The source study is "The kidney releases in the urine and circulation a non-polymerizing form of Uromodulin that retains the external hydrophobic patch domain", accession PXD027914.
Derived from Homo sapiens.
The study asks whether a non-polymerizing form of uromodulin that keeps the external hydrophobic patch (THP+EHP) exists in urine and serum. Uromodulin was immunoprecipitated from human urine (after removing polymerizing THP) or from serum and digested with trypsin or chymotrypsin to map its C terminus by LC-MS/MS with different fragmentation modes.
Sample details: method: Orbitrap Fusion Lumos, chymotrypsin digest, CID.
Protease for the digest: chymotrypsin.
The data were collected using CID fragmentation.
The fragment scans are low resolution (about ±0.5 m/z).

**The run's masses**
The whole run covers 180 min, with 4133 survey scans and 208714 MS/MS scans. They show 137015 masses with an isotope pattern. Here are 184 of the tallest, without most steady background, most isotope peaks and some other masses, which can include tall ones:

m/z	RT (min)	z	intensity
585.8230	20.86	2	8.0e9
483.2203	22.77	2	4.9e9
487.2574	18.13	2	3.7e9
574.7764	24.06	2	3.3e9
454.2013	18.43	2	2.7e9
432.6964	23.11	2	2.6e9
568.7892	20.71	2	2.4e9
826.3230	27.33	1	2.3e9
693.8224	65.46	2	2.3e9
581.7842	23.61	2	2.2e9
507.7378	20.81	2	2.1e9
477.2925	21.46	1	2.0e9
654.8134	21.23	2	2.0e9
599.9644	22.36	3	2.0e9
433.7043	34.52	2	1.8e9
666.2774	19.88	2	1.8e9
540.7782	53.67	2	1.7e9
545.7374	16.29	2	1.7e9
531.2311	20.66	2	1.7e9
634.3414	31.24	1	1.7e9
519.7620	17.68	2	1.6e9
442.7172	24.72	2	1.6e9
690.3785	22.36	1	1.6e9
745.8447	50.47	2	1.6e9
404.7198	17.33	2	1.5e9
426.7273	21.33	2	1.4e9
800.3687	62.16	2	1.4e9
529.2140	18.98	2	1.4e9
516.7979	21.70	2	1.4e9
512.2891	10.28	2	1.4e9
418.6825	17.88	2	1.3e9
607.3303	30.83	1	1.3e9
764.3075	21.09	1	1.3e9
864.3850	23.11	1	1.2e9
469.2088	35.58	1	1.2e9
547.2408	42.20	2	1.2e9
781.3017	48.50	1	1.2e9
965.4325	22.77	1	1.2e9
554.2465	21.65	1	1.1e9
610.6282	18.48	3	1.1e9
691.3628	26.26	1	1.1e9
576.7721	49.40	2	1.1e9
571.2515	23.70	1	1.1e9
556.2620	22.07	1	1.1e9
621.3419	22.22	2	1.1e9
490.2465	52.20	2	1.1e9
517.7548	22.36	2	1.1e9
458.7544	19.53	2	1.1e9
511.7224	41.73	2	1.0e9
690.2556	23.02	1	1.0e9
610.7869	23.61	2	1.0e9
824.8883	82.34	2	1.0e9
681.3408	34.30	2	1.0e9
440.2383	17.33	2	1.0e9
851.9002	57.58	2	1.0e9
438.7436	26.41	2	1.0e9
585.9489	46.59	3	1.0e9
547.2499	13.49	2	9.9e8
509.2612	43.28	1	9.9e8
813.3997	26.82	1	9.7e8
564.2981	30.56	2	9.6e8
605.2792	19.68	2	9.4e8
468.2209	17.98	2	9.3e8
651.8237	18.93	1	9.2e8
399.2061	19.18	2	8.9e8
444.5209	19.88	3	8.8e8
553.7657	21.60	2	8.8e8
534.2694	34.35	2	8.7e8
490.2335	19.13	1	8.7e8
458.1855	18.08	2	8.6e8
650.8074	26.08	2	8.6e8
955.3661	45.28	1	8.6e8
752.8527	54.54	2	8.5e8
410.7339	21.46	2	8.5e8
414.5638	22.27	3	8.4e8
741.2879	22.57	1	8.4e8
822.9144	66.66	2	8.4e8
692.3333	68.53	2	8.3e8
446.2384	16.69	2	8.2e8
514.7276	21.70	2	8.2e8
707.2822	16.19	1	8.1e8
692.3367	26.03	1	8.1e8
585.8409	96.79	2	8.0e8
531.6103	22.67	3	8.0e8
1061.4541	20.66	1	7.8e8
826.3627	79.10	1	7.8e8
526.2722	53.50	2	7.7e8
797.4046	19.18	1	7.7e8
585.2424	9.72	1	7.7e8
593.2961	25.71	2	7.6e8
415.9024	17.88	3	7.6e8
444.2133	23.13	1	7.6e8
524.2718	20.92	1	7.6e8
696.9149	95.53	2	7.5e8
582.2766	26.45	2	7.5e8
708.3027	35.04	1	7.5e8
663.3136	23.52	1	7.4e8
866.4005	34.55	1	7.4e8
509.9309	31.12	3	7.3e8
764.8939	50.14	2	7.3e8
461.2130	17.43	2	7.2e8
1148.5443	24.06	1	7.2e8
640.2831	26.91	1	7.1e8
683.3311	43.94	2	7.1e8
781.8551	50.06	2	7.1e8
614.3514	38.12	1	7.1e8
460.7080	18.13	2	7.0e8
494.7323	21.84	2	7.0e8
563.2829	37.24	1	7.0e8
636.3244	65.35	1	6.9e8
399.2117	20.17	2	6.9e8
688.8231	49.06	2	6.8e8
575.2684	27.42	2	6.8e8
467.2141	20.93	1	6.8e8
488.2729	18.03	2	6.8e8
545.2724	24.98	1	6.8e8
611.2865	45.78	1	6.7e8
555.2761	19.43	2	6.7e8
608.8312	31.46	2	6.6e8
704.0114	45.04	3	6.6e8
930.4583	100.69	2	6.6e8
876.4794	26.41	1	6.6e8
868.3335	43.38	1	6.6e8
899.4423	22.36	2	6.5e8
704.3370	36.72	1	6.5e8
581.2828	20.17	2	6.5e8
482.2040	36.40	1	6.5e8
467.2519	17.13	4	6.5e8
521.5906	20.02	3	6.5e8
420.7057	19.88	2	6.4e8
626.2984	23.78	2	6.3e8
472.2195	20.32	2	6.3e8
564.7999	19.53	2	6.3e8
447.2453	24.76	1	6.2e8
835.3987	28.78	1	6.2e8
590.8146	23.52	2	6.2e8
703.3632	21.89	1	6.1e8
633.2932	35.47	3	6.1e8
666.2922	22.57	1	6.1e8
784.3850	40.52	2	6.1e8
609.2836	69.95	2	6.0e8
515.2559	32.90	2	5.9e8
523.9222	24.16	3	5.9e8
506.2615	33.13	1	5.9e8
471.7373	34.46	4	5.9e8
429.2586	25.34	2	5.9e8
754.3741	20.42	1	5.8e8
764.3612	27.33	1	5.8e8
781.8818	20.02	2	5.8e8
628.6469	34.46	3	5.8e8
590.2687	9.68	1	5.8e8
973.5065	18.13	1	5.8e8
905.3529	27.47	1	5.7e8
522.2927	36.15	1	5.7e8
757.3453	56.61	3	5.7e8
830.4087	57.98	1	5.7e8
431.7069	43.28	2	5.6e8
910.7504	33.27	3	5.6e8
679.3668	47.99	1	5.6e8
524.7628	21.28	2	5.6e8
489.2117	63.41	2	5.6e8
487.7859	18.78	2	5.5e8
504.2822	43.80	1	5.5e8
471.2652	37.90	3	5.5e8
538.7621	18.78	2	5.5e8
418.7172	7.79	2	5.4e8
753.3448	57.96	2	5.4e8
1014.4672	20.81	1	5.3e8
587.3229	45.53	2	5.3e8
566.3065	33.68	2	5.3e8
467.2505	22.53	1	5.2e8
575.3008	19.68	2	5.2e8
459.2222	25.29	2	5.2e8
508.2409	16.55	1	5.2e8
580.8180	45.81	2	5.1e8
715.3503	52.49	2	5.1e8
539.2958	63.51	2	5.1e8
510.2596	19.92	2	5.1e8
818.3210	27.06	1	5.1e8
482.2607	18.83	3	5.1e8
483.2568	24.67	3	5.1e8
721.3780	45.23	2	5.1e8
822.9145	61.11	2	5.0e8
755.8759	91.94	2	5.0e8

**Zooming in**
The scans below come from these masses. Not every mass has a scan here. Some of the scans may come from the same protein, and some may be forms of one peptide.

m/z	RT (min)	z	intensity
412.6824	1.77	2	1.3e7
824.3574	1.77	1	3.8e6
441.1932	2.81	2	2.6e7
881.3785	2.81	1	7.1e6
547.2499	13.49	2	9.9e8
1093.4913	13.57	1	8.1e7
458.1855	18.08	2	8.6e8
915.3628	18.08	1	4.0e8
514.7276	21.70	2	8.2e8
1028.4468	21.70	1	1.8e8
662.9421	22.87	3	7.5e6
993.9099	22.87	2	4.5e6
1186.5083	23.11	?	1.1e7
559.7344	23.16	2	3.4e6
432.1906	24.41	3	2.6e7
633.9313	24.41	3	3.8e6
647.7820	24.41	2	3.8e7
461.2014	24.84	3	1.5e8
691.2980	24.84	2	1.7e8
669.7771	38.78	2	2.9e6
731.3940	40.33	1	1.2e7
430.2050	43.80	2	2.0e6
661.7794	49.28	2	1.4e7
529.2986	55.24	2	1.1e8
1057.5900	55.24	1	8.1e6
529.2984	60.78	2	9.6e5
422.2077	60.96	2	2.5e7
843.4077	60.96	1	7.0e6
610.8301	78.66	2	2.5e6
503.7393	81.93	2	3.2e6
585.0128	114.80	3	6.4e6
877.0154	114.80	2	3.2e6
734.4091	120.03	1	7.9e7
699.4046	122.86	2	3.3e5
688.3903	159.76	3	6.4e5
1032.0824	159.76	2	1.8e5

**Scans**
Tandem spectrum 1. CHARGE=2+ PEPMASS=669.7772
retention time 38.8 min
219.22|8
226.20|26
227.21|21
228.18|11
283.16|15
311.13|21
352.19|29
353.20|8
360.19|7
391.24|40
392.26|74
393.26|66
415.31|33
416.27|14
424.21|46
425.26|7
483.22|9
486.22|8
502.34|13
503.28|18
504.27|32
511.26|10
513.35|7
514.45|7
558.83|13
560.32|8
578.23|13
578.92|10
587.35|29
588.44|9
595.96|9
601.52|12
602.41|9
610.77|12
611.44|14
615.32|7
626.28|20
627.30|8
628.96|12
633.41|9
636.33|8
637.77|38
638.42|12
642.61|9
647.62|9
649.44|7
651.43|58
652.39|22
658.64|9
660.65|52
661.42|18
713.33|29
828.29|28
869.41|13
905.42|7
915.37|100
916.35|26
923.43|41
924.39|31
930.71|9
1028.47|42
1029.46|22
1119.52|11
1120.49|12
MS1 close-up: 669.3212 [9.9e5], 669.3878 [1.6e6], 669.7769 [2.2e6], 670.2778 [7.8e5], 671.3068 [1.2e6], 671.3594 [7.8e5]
Ions assigned:
a(2): 283.16
b(2): 311.13
b(3): 424.21
b(3)+i: 425.26
a(4): 483.22
b(4): 511.26
b(10)(2+) or y(10)-18(2+): 587.35
y(5) or b(5): 626.28
parent-18(2+): 660.65
y(6) or b(6): 713.33
y(7): 828.29
b(7): 869.41
y(8): 915.37
y(8)+i: 916.35
y(9): 1028.47
Candidate sequences:
* M[Oxidation]YLSDSRC[Carbamidomethyl]SGF [99%]
Source protein: Uromodulin (UMOD, P07911)

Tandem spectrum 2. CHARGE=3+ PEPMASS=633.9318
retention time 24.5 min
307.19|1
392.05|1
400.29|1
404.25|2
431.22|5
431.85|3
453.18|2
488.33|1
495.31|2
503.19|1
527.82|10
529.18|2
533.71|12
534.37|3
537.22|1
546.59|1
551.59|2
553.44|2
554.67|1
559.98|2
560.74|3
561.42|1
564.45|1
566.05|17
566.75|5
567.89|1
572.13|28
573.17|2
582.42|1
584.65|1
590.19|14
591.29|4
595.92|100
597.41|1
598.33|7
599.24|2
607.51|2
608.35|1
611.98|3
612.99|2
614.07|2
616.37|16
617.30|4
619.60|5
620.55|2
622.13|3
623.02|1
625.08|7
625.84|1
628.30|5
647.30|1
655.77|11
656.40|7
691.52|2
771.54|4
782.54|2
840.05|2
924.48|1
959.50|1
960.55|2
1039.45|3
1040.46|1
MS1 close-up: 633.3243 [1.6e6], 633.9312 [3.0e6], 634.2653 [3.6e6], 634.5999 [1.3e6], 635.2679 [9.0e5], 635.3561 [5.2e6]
Ions assigned:
y(6)(2+): 431.22
b(13)(3+): 527.82
b(14)(3+): 566.05
y(13)(3+): 566.75
y(4)-18: 572.13
y(4): 590.19
y(4)+i: 591.29
y(14)(3+): 595.92
b(10)(2+): 598.33
y(9)(2+): 619.60
b(11)(2+): 655.77
y(12)(2+): 771.54
b(9): 1039.45
b(9)+i: 1040.46
Candidate sequences:
* DSRC[Carbamidomethyl]SGFNDRDNRDW [99%]
Source protein: Uromodulin (UMOD, P07911)

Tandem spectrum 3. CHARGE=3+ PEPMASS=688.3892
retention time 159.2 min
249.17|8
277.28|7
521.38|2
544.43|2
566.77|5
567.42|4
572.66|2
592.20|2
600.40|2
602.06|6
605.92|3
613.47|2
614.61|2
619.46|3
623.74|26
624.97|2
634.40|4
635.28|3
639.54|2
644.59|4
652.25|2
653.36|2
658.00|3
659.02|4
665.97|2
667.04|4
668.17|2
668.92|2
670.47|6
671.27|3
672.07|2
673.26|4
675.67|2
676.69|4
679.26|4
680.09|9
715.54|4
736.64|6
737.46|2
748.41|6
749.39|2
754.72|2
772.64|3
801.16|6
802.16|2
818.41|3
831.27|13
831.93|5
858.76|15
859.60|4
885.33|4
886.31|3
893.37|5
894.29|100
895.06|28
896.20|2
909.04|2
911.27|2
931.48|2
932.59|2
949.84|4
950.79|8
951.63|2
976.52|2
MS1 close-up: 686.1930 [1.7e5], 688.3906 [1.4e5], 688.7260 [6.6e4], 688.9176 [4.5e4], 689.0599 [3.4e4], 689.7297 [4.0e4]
Ions assigned:
a(2): 249.17
b(2): 277.28
y(4): 521.38
b(9)(2+): 544.43
b(10)(2+): 602.06
y(10)(2+): 623.74
y(5): 634.40
y(11)(2+): 680.09
b(12)(2+): 715.54
y(12)(2+): 736.64
y(6): 748.41
y(6)+i: 749.39
y(13)(2+): 801.16
b(7): 818.41
y(14)(2+): 858.76
y(15)(2+): 894.29
y(16)(2+): 950.79
y(8): 976.52
Candidate sequences:
* YLADEIIIRDLNIKINF [99%]
Source protein: Uromodulin (UMOD, P07911)

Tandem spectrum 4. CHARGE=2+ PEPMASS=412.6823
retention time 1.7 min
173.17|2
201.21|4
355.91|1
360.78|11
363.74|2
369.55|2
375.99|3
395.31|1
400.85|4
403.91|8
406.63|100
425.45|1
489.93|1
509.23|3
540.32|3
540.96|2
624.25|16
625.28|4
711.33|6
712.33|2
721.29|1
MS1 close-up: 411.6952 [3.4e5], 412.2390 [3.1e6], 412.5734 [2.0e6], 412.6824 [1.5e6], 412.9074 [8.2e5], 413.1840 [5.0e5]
Ions assigned:
a(2): 173.17
b(2): 201.21
parent-18(2+): 403.91
y(4): 509.23
y(5): 624.25
y(5)+i: 625.28
y(6): 711.33
y(6)+i: 712.33
Candidate sequences:
* LSDSRC[Carbamidomethyl]S [99%]
Source protein: Uromodulin (UMOD, P07911)

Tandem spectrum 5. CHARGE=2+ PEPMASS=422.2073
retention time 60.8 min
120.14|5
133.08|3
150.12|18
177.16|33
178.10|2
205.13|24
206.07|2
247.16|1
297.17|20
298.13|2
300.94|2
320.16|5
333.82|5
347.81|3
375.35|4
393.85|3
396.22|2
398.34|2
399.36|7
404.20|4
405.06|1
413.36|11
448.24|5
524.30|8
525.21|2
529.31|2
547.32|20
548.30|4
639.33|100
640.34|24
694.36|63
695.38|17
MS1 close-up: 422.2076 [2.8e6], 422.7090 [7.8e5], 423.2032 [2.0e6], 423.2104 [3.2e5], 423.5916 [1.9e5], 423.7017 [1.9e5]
Ions assigned:
imm(F): 120.14
y(1)-17: 133.08
y(1): 150.12
a(2): 177.16
b(2): 205.13
y(2): 297.17
b(3): 320.16
b(6)(2+): 347.81
y(6)(2+): 393.85
y(3): 396.22
parent-18(2+): 413.36
b(4): 448.24
y(4): 524.30
y(4)+i: 525.21
b(5)-18: 529.31
b(5): 547.32
b(5)+i: 548.30
y(5): 639.33
y(5)+i: 640.34
b(6): 694.36
b(6)+i: 695.38
Candidate sequences:
* GFDKVFM [99%]
Source protein: Uromodulin (UMOD, P07911)

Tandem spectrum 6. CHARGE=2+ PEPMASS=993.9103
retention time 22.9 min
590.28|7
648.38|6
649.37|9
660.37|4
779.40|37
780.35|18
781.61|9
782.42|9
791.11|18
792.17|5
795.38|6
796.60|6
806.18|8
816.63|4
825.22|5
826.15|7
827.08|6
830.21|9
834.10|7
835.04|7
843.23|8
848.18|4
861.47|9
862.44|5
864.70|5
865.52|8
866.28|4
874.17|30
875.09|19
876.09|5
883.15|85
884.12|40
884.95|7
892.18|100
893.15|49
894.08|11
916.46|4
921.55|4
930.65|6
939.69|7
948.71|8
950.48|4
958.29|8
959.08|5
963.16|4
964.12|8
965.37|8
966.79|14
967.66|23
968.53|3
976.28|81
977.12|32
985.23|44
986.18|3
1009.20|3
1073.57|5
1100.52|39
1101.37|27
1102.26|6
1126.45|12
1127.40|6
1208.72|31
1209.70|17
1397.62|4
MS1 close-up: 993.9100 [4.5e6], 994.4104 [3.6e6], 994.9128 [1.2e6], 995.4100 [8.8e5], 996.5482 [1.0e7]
Ions assigned:
y(4): 590.28
y(6): 861.47
y(6)+i: 862.44
b(15)(2+): 892.18
y(15)(2+): 950.48
y(7)-18: 958.29
y(7): 976.28
y(7)+i: 977.12
parent-18(2+): 985.23
b(10): 1126.45
b(10)+i: 1127.40
b(12): 1397.62
Candidate sequences:
* SDSRC[Carbamidomethyl]SGFNDRDNRDW [90%]
Source protein: Uromodulin (UMOD, P07911)

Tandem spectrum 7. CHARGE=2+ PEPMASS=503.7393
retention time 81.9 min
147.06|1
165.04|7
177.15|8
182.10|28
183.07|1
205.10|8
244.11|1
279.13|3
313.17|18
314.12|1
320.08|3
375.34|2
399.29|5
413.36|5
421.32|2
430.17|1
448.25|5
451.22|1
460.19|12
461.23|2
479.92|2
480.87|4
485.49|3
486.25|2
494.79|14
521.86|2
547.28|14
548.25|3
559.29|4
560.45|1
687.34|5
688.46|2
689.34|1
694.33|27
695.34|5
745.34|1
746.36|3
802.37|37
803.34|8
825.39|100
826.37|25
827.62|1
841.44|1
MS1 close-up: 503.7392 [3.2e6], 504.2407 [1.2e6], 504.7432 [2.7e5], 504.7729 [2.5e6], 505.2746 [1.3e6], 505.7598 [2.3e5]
Compared with scan 5, the neutral mass is about 163.06 Da heavier. The peaks in common include that scan's b(2), b(3), b(4), b(5) and b(6). Shifted by that mass: scan 5's y(1) to 313.17 (y(2) here), y(2) to 460.19 (y(3) here), y(3) to 559.29 (y(4) here), y(4) to 687.34 (y(5) here), y(5) to 802.37 (y(6) here).
Ions assigned:
y(1)-17: 165.04
a(2): 177.15
y(1): 182.10
b(2): 205.10
y(2): 313.17
b(3): 320.08
b(7)(2+): 413.36
b(4): 448.25
y(3): 460.19
y(3)+i: 461.23
parent-18(2+): 494.79
b(5): 547.28
b(5)+i: 548.25
y(4): 559.29
y(4)+i: 560.45
y(5): 687.34
y(5)+i: 688.46
b(6): 694.33
b(6)+i: 695.34
y(6): 802.37
y(6)+i: 803.34
b(7): 825.39
b(7)+i: 826.37
Candidate sequences:
* GFDKVFMY [99%]
Source protein: Uromodulin (UMOD, P07911)

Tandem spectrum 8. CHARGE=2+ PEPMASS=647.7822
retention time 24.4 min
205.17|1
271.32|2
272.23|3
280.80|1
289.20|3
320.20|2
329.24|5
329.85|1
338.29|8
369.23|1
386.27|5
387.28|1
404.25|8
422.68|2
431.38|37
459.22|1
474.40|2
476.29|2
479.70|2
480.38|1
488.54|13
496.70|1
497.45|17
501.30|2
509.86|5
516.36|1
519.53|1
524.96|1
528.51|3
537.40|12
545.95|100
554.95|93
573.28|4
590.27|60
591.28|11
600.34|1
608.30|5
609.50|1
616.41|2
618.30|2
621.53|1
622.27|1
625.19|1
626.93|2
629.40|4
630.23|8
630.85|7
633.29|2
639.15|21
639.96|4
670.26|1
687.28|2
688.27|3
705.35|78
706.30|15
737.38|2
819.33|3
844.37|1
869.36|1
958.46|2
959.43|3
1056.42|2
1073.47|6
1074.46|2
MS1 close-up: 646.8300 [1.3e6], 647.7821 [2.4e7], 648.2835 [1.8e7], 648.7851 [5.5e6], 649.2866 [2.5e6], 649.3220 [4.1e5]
Ions assigned:
y(6)(2+): 431.38
b(8)(2+) or y(7)(2+): 488.54
y(8)(2+) or b(9)(2+): 545.95
y(4) or b(5): 590.27
y(5): 705.35
y(5)+i: 706.30
b(7): 819.33
y(7)-17: 959.43
Candidate sequences:
* GFNDRDNRDW [99%]
Source protein: Uromodulin (UMOD, P07911)

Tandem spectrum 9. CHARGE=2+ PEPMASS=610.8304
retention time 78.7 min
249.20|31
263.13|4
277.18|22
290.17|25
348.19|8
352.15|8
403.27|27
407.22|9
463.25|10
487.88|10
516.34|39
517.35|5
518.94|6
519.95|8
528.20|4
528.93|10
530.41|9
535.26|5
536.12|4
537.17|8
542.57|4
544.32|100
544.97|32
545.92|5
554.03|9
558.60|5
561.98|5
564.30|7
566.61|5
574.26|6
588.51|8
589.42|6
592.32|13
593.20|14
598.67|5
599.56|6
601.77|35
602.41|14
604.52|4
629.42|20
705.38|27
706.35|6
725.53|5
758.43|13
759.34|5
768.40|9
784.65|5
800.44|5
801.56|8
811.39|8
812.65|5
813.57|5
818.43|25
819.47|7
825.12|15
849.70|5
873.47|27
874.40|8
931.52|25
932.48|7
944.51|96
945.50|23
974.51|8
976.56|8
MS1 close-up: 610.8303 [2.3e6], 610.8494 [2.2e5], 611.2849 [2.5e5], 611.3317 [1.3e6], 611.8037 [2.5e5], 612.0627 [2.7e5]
Against scan 3, the neutral mass is about 842.50 Da lighter. Recurring here: scan 3's b(2), b(7) and b(9)(2+).
Ions assigned:
a(2): 249.20
b(2): 277.18
y(2): 290.17
b(3): 348.19
y(3): 403.27
b(4): 463.25
y(4): 516.34
y(4)+i: 517.35
b(9)(2+): 544.32
a(5): 564.30
b(5)-18: 574.26
b(5): 592.32
parent-18(2+): 601.77
y(5): 629.42
b(6): 705.38
b(6)+i: 706.35
y(6): 758.43
y(6)+i: 759.34
b(7)-18: 800.44
b(7): 818.43
b(7)+i: 819.47
y(7): 873.47
y(7)+i: 874.40
b(8): 931.52
b(8)+i: 932.48
y(8): 944.51
y(8)+i: 945.50
Candidate sequences:
* YLADEIIIRD [99%]
Source protein: Uromodulin (UMOD, P07911)

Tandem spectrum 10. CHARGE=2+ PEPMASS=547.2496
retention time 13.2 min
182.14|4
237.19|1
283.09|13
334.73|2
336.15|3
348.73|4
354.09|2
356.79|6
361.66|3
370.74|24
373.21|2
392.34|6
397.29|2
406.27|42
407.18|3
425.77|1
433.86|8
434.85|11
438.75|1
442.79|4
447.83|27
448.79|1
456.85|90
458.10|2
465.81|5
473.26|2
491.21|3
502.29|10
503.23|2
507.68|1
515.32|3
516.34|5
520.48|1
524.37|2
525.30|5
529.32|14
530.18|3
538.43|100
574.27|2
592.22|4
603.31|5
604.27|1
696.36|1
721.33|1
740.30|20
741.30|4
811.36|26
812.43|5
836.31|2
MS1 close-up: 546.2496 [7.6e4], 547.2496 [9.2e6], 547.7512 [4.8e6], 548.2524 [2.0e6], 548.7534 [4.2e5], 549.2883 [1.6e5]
Ions assigned:
y(1): 182.14
y(2): 283.09
y(3)-18: 336.15
y(3): 354.09
b(6)(2+): 370.74
b(3): 373.21
b(7)(2+): 406.27
b(8)-18(2+): 447.83
b(8)(2+): 456.85
y(4): 491.21
b(4): 502.29
b(4)+i: 503.23
parent-18(2+): 538.43
y(5): 592.22
b(5): 603.31
b(5)+i: 604.27
b(6): 740.30
b(6)+i: 741.30
b(7): 811.36
b(7)+i: 812.43
y(7): 836.31
Candidate sequences:
* TRN[Deamidated]ETHATY [99%]
Source protein: Uromodulin (UMOD, P07911)

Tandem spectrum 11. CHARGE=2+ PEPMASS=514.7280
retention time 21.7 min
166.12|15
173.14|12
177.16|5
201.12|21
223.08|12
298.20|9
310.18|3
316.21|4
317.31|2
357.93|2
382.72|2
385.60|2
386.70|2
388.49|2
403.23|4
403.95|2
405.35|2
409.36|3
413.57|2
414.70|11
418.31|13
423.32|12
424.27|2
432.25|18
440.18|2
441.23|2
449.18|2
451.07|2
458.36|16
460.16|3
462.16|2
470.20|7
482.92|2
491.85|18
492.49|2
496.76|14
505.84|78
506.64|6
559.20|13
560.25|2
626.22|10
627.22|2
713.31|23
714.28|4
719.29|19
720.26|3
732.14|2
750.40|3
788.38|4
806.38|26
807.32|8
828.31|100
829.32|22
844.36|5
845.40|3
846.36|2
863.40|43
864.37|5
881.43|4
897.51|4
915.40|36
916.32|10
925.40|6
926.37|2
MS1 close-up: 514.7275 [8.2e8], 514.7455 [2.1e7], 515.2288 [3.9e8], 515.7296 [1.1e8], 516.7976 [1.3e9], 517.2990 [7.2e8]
Compared with scan 4, the neutral mass is about 204.09 Da heavier. The peaks in common include scan 4's b(2). Moved by the same mass: that scan's y(4) to 713.31 (y(6) here), y(5) to 828.31 (y(7) here), y(6) to 915.40 (y(8) here).
Ions assigned:
y(1): 166.12
a(2): 173.14
b(2): 201.12
y(2): 223.08
b(3)-18: 298.20
y(3): 310.18
b(3): 316.21
b(4): 403.23
y(7)(2+): 414.70
b(8)(2+): 432.25
y(8)(2+): 458.36
y(4): 470.20
parent-18(2+): 505.84
b(5): 559.20
b(5)+i: 560.25
y(5): 626.22
y(5)+i: 627.22
y(6): 713.31
y(6)+i: 714.28
b(6): 719.29
b(6)+i: 720.26
b(7)-18: 788.38
b(7): 806.38
b(7)+i: 807.32
y(7): 828.31
y(7)+i: 829.32
b(8): 863.40
b(8)+i: 864.37
y(8): 915.40
y(8)+i: 916.32
Candidate sequences:
* LSDSRC[Carbamidomethyl]SGF [99%]
Source protein: Uromodulin (UMOD, P07911)

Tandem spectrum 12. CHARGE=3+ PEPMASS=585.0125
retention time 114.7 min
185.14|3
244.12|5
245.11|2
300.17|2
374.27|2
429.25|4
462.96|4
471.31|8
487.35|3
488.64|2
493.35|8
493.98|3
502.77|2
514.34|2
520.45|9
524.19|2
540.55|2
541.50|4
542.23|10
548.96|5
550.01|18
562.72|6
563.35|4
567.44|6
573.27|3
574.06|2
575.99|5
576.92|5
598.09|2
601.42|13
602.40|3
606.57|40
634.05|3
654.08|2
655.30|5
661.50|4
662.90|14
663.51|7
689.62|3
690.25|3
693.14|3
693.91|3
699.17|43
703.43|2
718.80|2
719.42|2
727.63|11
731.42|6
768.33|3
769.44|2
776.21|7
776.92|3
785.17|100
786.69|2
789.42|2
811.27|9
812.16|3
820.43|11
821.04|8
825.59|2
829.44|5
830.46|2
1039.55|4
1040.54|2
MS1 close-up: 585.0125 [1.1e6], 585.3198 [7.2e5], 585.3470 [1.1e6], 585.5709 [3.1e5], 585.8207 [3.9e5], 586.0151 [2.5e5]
Ions assigned:
b(2): 185.14
b(3): 300.17
y(3): 374.27
b(4): 429.25
b(8)(2+): 462.96
y(4): 487.35
y(8)(2+): 493.35
b(9)(2+): 520.45
b(5)-18: 524.19
b(5): 542.23
y(9)(2+): 550.01
b(10)(2+): 576.92
y(5): 601.42
y(5)+i: 602.40
y(10)(2+): 606.57
b(11)(2+): 634.05
b(6): 655.30
y(11)(2+): 662.90
y(12)(2+): 727.63
b(7): 768.33
b(7)+i: 769.44
y(13)(2+): 785.17
b(14)(2+): 811.27
y(14)(2+): 820.43
y(7): 829.44
y(7)+i: 830.46
b(9): 1039.55
b(9)+i: 1040.54
Candidate sequences:
* LADEIIIRDLNIKIN [99%]
Source protein: Uromodulin (UMOD, P07911)

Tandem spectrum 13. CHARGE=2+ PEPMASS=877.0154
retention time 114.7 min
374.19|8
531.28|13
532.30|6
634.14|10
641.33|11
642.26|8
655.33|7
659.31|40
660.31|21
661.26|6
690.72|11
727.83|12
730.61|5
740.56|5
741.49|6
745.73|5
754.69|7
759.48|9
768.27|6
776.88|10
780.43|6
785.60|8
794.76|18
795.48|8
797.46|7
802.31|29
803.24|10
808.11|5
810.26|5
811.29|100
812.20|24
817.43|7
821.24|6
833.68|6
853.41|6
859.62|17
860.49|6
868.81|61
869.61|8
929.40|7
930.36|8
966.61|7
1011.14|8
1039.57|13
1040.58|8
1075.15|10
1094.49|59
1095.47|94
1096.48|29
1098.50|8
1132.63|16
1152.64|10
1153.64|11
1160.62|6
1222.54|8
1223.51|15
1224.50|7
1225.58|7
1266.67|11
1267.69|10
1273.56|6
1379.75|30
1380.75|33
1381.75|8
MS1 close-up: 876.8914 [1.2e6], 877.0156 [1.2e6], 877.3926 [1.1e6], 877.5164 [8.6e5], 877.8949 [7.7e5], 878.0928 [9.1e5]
Same neutral mass as scan 12, at another charge and at about the same time. Recurring here: scan 12's b(6), b(7), b(9), b(14)(2+), y(3) and y(12)(2+).
Ions assigned:
y(3): 374.19
b(6): 655.33
y(12)(2+): 727.83
b(7): 768.27
b(14)(2+): 811.29
parent-17(2+): 868.81
b(9): 1039.57
b(9)+i: 1040.58
y(9): 1098.50
b(10): 1152.64
b(11): 1266.67
b(11)+i: 1267.69
b(12): 1379.75
Candidate sequences:
* LADEIIIRDLNIKIN [99%]
Source protein: Uromodulin (UMOD, P07911)

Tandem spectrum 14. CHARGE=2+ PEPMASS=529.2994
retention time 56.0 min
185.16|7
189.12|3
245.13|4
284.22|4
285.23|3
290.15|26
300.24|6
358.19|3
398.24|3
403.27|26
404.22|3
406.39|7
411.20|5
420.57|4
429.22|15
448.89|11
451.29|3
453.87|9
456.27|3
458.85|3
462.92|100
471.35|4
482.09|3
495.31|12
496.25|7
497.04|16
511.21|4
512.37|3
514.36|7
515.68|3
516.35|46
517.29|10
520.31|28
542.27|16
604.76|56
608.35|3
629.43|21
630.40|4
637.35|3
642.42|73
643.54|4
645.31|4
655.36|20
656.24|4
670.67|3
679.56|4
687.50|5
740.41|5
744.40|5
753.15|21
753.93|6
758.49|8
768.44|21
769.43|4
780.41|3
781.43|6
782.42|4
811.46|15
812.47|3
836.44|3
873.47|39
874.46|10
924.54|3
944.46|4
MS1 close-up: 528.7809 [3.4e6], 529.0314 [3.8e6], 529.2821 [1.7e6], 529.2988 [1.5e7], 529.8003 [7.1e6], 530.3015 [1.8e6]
Relative to scan 9, the neutral mass is about 163.06 Da lighter. The peaks in common include that scan's y(2), y(3), y(4), y(5), y(6), y(7) and y(8). Moved by the same mass: scan 9's b(3) to 185.16 (b(2) here), b(4) to 300.24 (b(3) here), b(5) to 429.22 (b(4) here), b(6) to 542.27 (b(5) here), b(7) to 655.36 (b(6) here).
Ions assigned:
b(2): 185.16
y(2): 290.15
b(3): 300.24
y(3): 403.27
y(3)+i: 404.22
b(4)-18: 411.20
b(4): 429.22
b(8)(2+): 462.92
y(4): 516.35
y(4)+i: 517.29
parent-18(2+): 520.31
b(5): 542.27
y(5): 629.43
y(5)+i: 630.40
b(6)-18: 637.35
b(6): 655.36
b(6)+i: 656.24
y(6): 758.49
b(7): 768.44
b(7)+i: 769.43
y(7): 873.47
y(7)+i: 874.46
b(8): 924.54
y(8): 944.46
Candidate sequences:
* LADEIIIRD [99%]
Source protein: Uromodulin (UMOD, P07911)

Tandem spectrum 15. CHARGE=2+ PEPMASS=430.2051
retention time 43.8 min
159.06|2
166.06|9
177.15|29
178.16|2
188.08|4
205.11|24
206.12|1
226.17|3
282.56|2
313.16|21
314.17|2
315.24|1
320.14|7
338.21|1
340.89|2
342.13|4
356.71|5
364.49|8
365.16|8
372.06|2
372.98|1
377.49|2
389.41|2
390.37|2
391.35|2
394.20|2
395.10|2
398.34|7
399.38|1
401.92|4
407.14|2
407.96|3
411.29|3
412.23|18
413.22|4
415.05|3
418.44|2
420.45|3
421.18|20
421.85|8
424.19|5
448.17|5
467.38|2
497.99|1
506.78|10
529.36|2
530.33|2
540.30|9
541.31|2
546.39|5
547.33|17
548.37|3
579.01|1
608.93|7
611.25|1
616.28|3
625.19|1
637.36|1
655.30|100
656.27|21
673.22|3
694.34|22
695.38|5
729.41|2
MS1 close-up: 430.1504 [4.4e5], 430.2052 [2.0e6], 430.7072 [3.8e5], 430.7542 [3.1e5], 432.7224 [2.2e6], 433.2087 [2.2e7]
Relative to scan 5, this peptide measures about 16.00 Da heavier. The peaks in common include scan 5's b(2), b(3), b(4), b(5) and b(6). Moved by the same mass: that scan's y(1) to 166.06, y(2) to 313.16, y(3) to 412.23, y(4) to 540.30, y(5) to 655.30.
Ions assigned:
y(1): 166.06
a(2): 177.15
b(2): 205.11
y(2): 313.16
b(3): 320.14
y(3)-18: 394.20
y(3): 412.23
y(3)+i: 413.22
parent-18(2+): 421.18
b(4): 448.17
y(4): 540.30
y(4)+i: 541.31
b(5): 547.33
b(5)+i: 548.37
y(5): 655.30
y(5)+i: 656.27
b(6): 694.34
b(6)+i: 695.38
Candidate sequences:
* GFDKVFM[Oxidation] [99%]
Source protein: Uromodulin (UMOD, P07911)

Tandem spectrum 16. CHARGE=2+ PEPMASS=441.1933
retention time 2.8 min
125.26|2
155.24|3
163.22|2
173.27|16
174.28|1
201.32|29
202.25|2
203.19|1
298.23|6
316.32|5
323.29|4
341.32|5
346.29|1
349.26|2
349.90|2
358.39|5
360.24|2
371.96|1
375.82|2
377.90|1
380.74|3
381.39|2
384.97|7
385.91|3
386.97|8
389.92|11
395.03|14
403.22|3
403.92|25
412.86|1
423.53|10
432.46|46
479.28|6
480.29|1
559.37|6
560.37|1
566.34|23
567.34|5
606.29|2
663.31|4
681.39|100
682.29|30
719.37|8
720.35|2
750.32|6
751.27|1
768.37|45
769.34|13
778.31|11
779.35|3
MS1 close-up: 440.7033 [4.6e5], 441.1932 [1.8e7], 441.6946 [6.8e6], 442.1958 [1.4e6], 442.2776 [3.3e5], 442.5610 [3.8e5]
Compared with scan 4, the neutral mass is about 57.02 Da heavier. Shared peaks include scan 4's b(2). Moved by the same mass: scan 4's y(4) to 566.34 (y(5) here), y(5) to 681.39 (y(6) here), y(6) to 768.37 (y(7) here).
Ions assigned:
y(2): 163.22
a(2): 173.27
b(2): 201.32
b(3)-18: 298.23
b(3): 316.32
y(3): 323.29
y(6)(2+): 341.32
b(4): 403.22
b(7)(2+): 403.92
parent-18(2+): 432.46
y(4): 479.28
y(4)+i: 480.29
b(5): 559.37
b(5)+i: 560.37
y(5): 566.34
y(5)+i: 567.34
y(6)-18: 663.31
y(6): 681.39
y(6)+i: 682.29
b(6): 719.37
b(6)+i: 720.35
y(7)-18: 750.32
y(7): 768.37
y(7)+i: 769.34
Candidate sequences:
* LSDSRC[Carbamidomethyl]SG [99%]
Source protein: Uromodulin (UMOD, P07911)

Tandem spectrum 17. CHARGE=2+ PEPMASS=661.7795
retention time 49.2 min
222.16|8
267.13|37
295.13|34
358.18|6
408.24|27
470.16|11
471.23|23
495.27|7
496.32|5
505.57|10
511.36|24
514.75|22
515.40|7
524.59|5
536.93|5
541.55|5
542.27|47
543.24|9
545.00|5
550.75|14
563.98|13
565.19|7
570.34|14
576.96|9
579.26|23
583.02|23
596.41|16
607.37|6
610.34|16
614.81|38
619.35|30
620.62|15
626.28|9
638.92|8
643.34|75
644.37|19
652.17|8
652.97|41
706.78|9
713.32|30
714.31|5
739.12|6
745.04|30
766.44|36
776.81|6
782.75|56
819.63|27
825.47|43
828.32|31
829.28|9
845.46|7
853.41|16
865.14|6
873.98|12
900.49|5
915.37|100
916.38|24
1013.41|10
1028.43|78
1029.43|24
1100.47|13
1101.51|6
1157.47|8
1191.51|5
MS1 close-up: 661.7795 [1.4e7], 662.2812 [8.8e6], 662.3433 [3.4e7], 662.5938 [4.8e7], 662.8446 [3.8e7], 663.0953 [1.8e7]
Against scan 1, this peptide measures about 16.00 Da lighter. The peaks in common include scan 1's y(7), y(8) and y(9). Shifted by that mass: that scan's b(2) to 295.13, b(3) to 408.24, b(4) to 495.27, b(7) to 853.41.
Ions assigned:
a(2): 267.13
b(2): 295.13
b(3): 408.24
y(4): 470.16
b(4): 495.27
y(9)(2+): 514.75
b(9)(2+): 550.75
b(10)(2+): 579.26
y(10)(2+): 596.41
b(5): 610.34
y(5): 626.28
parent-18(2+): 652.97
y(6): 713.32
y(6)+i: 714.31
y(7): 828.32
y(7)+i: 829.28
b(7): 853.41
y(8): 915.37
y(8)+i: 916.38
b(8): 1013.41
y(9): 1028.43
y(9)+i: 1029.43
b(9): 1100.47
b(9)+i: 1101.51
b(10): 1157.47
y(10): 1191.51
Candidate sequences:
* MYLSDSRC[Carbamidomethyl]SGF [99%]
Source protein: Uromodulin (UMOD, P07911)

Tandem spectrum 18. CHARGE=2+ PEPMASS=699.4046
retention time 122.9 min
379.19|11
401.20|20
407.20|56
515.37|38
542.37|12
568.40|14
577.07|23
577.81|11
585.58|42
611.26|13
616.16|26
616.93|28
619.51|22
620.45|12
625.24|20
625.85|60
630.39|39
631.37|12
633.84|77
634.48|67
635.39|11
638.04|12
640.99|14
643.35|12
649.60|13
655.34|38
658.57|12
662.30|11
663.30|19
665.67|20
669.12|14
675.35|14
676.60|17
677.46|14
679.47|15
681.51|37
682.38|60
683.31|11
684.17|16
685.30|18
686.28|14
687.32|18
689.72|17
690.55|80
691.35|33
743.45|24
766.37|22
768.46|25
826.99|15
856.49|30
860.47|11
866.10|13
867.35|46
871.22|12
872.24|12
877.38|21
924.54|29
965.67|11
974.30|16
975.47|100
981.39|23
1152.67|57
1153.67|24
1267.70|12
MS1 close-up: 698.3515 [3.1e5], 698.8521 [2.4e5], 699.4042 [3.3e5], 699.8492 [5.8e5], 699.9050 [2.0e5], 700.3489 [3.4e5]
Compared with scan 14, the neutral mass is about 340.21 Da heavier. Recurring here: scan 14's b(5), b(6), b(7) and b(8). Shifted by that mass: that scan's y(2) to 630.39 (y(5) here), y(3) to 743.45 (y(6) here), y(4) to 856.49 (y(7) here).
Ions assigned:
a(4): 401.20
b(5): 542.37
y(5): 630.39
y(5)+i: 631.37
b(11)(2+) or y(11)-18(2+): 633.84
b(6): 655.34
parent-18(2+): 690.55
y(6): 743.45
b(7): 768.46
y(7): 856.49
b(8): 924.54
b(10): 1152.67
b(10)+i: 1153.67
y(11)-17: 1267.70
Candidate sequences:
* LADEIIIRDLNI [99%]
Source protein: Uromodulin (UMOD, P07911)

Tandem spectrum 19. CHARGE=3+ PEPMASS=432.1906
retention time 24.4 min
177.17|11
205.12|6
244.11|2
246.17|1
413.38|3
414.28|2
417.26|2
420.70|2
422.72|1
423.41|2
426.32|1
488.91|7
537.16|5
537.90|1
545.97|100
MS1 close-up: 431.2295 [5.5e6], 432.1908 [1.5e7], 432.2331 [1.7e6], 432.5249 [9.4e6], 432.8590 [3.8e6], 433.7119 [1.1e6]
Ions assigned:
a(2): 177.17
y(9)(3+): 413.38
y(8)(2+) or b(9)(2+): 545.97
Candidate sequences:
* GFNDRDNRDW [85%]
Source protein: Uromodulin (UMOD, P07911)

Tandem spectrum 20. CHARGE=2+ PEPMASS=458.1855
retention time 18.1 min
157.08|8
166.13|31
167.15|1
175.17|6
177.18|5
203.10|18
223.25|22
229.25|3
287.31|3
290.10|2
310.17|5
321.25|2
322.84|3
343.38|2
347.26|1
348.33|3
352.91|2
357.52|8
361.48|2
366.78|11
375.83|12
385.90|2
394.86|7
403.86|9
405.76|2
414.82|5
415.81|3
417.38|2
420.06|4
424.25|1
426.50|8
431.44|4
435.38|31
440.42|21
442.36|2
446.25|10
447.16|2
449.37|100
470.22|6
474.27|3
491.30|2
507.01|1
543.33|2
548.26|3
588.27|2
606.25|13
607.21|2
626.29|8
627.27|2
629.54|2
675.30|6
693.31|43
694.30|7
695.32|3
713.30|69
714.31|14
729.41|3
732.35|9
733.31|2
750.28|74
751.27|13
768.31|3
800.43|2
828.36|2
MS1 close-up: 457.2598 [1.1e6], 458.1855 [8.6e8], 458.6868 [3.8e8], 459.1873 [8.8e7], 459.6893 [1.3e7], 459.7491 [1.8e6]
Relative to scan 11, this peptide measures about 113.08 Da lighter. The peaks in common include scan 11's y(1), y(2), y(3), y(4), y(5), y(6), y(7) and y(7)(2+). Moved by the same mass: scan 11's b(3) to 203.10 (b(2) here), b(4) to 290.10 (b(3) here), b(5) to 446.25 (b(4) here), b(6) to 606.25 (b(5) here), b(7) to 693.31 (b(6) here).
Ions assigned:
y(1): 166.13
a(2): 175.17
b(2): 203.10
y(2): 223.25
b(3): 290.10
y(3): 310.17
b(7)-18(2+): 366.78
b(7)(2+): 375.83
y(7)(2+): 414.82
b(4): 446.25
b(4)+i: 447.16
parent-18(2+): 449.37
y(4): 470.22
b(5)-18: 588.27
b(5): 606.25
b(5)+i: 607.21
y(5): 626.29
y(5)+i: 627.27
b(6)-18: 675.30
b(6): 693.31
b(6)+i: 694.30
y(6): 713.30
y(6)+i: 714.31
b(7)-18: 732.35
b(7): 750.28
b(7)+i: 751.27
y(7): 828.36
Candidate sequences:
* SDSRC[Carbamidomethyl]SGF [99%]
Source protein: Uromodulin (UMOD, P07911)

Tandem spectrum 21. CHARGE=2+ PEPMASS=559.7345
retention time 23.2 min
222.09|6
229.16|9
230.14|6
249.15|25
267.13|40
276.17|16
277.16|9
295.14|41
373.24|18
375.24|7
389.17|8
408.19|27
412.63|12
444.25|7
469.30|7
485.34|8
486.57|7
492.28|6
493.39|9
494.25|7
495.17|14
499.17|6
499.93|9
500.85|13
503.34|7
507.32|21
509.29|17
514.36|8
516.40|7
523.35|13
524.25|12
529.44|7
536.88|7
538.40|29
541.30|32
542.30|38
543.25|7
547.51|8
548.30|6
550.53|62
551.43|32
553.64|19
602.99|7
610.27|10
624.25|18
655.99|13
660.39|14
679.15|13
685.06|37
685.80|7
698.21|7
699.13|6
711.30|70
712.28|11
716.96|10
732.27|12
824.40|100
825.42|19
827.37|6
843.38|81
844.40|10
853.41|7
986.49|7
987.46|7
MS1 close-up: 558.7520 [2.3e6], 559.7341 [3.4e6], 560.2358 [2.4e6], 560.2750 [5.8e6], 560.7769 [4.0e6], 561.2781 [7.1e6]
Relative to scan 17, the neutral mass is about 204.09 Da lighter. Recurring here: that scan's b(2), b(3), b(4), b(5) and b(7). Shifted by that mass, divided by the ion's charge: that scan's y(6) to 509.29 (y(4) here), y(7) to 624.25 (y(5) here), y(8) to 711.30 (y(6) here), y(9) to 824.40 (y(7) here), y(9)(2+) to 412.63 (y(7)(2+) here).
Ions assigned:
a(2): 267.13
b(2): 295.14
b(3): 408.19
y(7)(2+): 412.63
y(4)-17: 492.28
b(4): 495.17
b(8)(2+): 507.32
y(4): 509.29
parent-18(2+): 550.53
b(5): 610.27
y(5): 624.25
y(6): 711.30
y(6)+i: 712.28
y(7): 824.40
y(7)+i: 825.42
b(7): 853.41
y(8): 987.46
Candidate sequences:
* MYLSDSRC[Carbamidomethyl]S [99%]
Source protein: Uromodulin (UMOD, P07911)

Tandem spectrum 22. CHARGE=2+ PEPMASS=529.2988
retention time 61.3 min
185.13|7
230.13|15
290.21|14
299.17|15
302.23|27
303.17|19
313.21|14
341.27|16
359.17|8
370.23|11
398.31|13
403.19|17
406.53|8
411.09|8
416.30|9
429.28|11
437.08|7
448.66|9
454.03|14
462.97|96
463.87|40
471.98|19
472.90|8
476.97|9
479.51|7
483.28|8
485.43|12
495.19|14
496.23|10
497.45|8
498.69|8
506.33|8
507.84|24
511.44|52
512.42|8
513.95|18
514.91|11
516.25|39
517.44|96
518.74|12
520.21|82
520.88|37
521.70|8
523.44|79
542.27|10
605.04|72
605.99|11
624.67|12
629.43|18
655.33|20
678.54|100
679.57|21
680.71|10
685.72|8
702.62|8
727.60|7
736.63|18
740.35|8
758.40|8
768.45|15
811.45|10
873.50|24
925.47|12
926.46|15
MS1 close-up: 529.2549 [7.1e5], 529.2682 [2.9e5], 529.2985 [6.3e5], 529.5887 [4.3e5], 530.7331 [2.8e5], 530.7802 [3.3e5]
Same precursor as scan 14, but 5 min later. Recurring here: scan 14's b(7), b(8)(2+), y(2), y(3), y(4), y(5), y(6) and y(7).
Ions assigned:
b(2): 185.13
y(2): 290.21
y(3): 403.19
b(4)-18: 411.09
b(4): 429.28
y(7)(2+): 437.08
b(8)(2+): 462.97
y(4): 516.25
parent-18(2+): 520.21
b(5): 542.27
y(5): 629.43
b(6): 655.33
y(6): 758.40
b(7): 768.45
y(7): 873.50
y(8)-18: 926.46
Candidate sequences:
* LADEIIIRD [98%]
Source protein: Uromodulin (UMOD, P07911)

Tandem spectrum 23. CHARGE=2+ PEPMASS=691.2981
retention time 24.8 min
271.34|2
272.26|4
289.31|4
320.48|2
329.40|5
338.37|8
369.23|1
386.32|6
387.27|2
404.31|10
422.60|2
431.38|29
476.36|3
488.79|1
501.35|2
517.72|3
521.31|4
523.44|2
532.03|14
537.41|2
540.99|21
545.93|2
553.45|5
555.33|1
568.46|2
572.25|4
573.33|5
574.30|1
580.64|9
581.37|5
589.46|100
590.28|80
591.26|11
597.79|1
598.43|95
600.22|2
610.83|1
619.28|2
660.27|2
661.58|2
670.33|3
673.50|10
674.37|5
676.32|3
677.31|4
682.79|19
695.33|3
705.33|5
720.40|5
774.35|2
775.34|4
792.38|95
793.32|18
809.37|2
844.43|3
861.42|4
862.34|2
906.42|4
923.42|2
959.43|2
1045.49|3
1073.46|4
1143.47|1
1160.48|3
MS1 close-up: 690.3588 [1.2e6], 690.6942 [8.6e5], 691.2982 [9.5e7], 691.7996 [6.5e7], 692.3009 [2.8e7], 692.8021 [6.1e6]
Compared with scan 8, the neutral mass is about 87.03 Da heavier. Recurring here: scan 8's y(5) and y(6)(2+). Moved by the same mass: scan 8's b(7) to 906.42 (b(8) here).
Ions assigned:
y(6)(2+): 431.38
y(3): 476.36
b(5): 521.31
b(9)(2+): 532.03
y(4)-18: 572.25
y(4)-17: 573.33
y(4)-17+i: 574.30
b(10)(2+): 589.46
b(6)-17: 660.27
b(6): 677.31
y(5): 705.33
b(7)-18: 774.35
b(7)-17: 775.34
b(7): 792.38
b(7)+i: 793.32
y(6)-17: 844.43
y(6): 861.42
y(6)+i: 862.34
b(8): 906.42
y(7)-17: 959.43
b(9)-17: 1045.49
y(8)-17: 1073.46
b(10)-17: 1160.48
Candidate sequences:
* SGFNDRDNRDW [99%]
Source protein: Uromodulin (UMOD, P07911)

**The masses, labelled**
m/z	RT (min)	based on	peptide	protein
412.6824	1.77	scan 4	LSDSRC[Carbamidomethyl]S	UMOD
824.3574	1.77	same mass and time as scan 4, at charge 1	LSDSRC[Carbamidomethyl]S	UMOD
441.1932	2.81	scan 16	LSDSRC[Carbamidomethyl]SG	UMOD
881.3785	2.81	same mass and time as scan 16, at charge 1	LSDSRC[Carbamidomethyl]SG	UMOD
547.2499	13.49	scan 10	TRN[Deamidated]ETHATY	UMOD
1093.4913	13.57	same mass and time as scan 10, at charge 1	TRN[Deamidated]ETHATY	UMOD
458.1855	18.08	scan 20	SDSRC[Carbamidomethyl]SGF	UMOD
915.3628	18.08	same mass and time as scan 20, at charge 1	SDSRC[Carbamidomethyl]SGF	UMOD
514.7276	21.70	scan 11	LSDSRC[Carbamidomethyl]SGF	UMOD
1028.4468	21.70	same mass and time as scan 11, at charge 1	LSDSRC[Carbamidomethyl]SGF	UMOD
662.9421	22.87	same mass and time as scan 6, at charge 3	SDSRC[Carbamidomethyl]SGFNDRDNRDW	UMOD
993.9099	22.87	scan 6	SDSRC[Carbamidomethyl]SGFNDRDNRDW	UMOD
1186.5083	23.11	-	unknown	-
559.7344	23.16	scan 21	MYLSDSRC[Carbamidomethyl]S	UMOD
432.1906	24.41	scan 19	GFNDRDNRDW	UMOD
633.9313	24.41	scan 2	DSRC[Carbamidomethyl]SGFNDRDNRDW	UMOD
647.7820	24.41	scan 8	GFNDRDNRDW	UMOD
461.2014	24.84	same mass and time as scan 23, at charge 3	SGFNDRDNRDW	UMOD
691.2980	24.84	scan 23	SGFNDRDNRDW	UMOD
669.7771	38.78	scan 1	M[Oxidation]YLSDSRC[Carbamidomethyl]SGF	UMOD
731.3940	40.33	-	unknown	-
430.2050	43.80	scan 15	GFDKVFM[Oxidation]	UMOD
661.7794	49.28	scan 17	MYLSDSRC[Carbamidomethyl]SGF	UMOD
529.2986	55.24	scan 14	LADEIIIRD	UMOD
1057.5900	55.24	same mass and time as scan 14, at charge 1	LADEIIIRD	UMOD
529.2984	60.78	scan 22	LADEIIIRD	UMOD
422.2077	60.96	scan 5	GFDKVFM	UMOD
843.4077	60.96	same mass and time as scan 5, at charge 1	GFDKVFM	UMOD
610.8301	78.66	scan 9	YLADEIIIRD	UMOD
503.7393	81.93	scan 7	GFDKVFMY	UMOD
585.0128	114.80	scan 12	LADEIIIRDLNIKIN	UMOD
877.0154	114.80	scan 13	LADEIIIRDLNIKIN	UMOD
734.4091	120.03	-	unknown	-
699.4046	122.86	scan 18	LADEIIIRDLNI	UMOD
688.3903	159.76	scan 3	YLADEIIIRDLNIKINF	UMOD
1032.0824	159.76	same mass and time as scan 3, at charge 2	YLADEIIIRDLNIKINF	UMOD

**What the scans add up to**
- Scans 1, 2, 3, 4, 5, 6, 7, 8, 9, 10, 11, 12, 13, 14, 15, 16, 17, 18, 19, 20, 21, 22 and 23: 18 peptides of Uromodulin (UMOD, P07911). These scans cover residues 353-377, 394-402 and 407-423 of its 640 residues.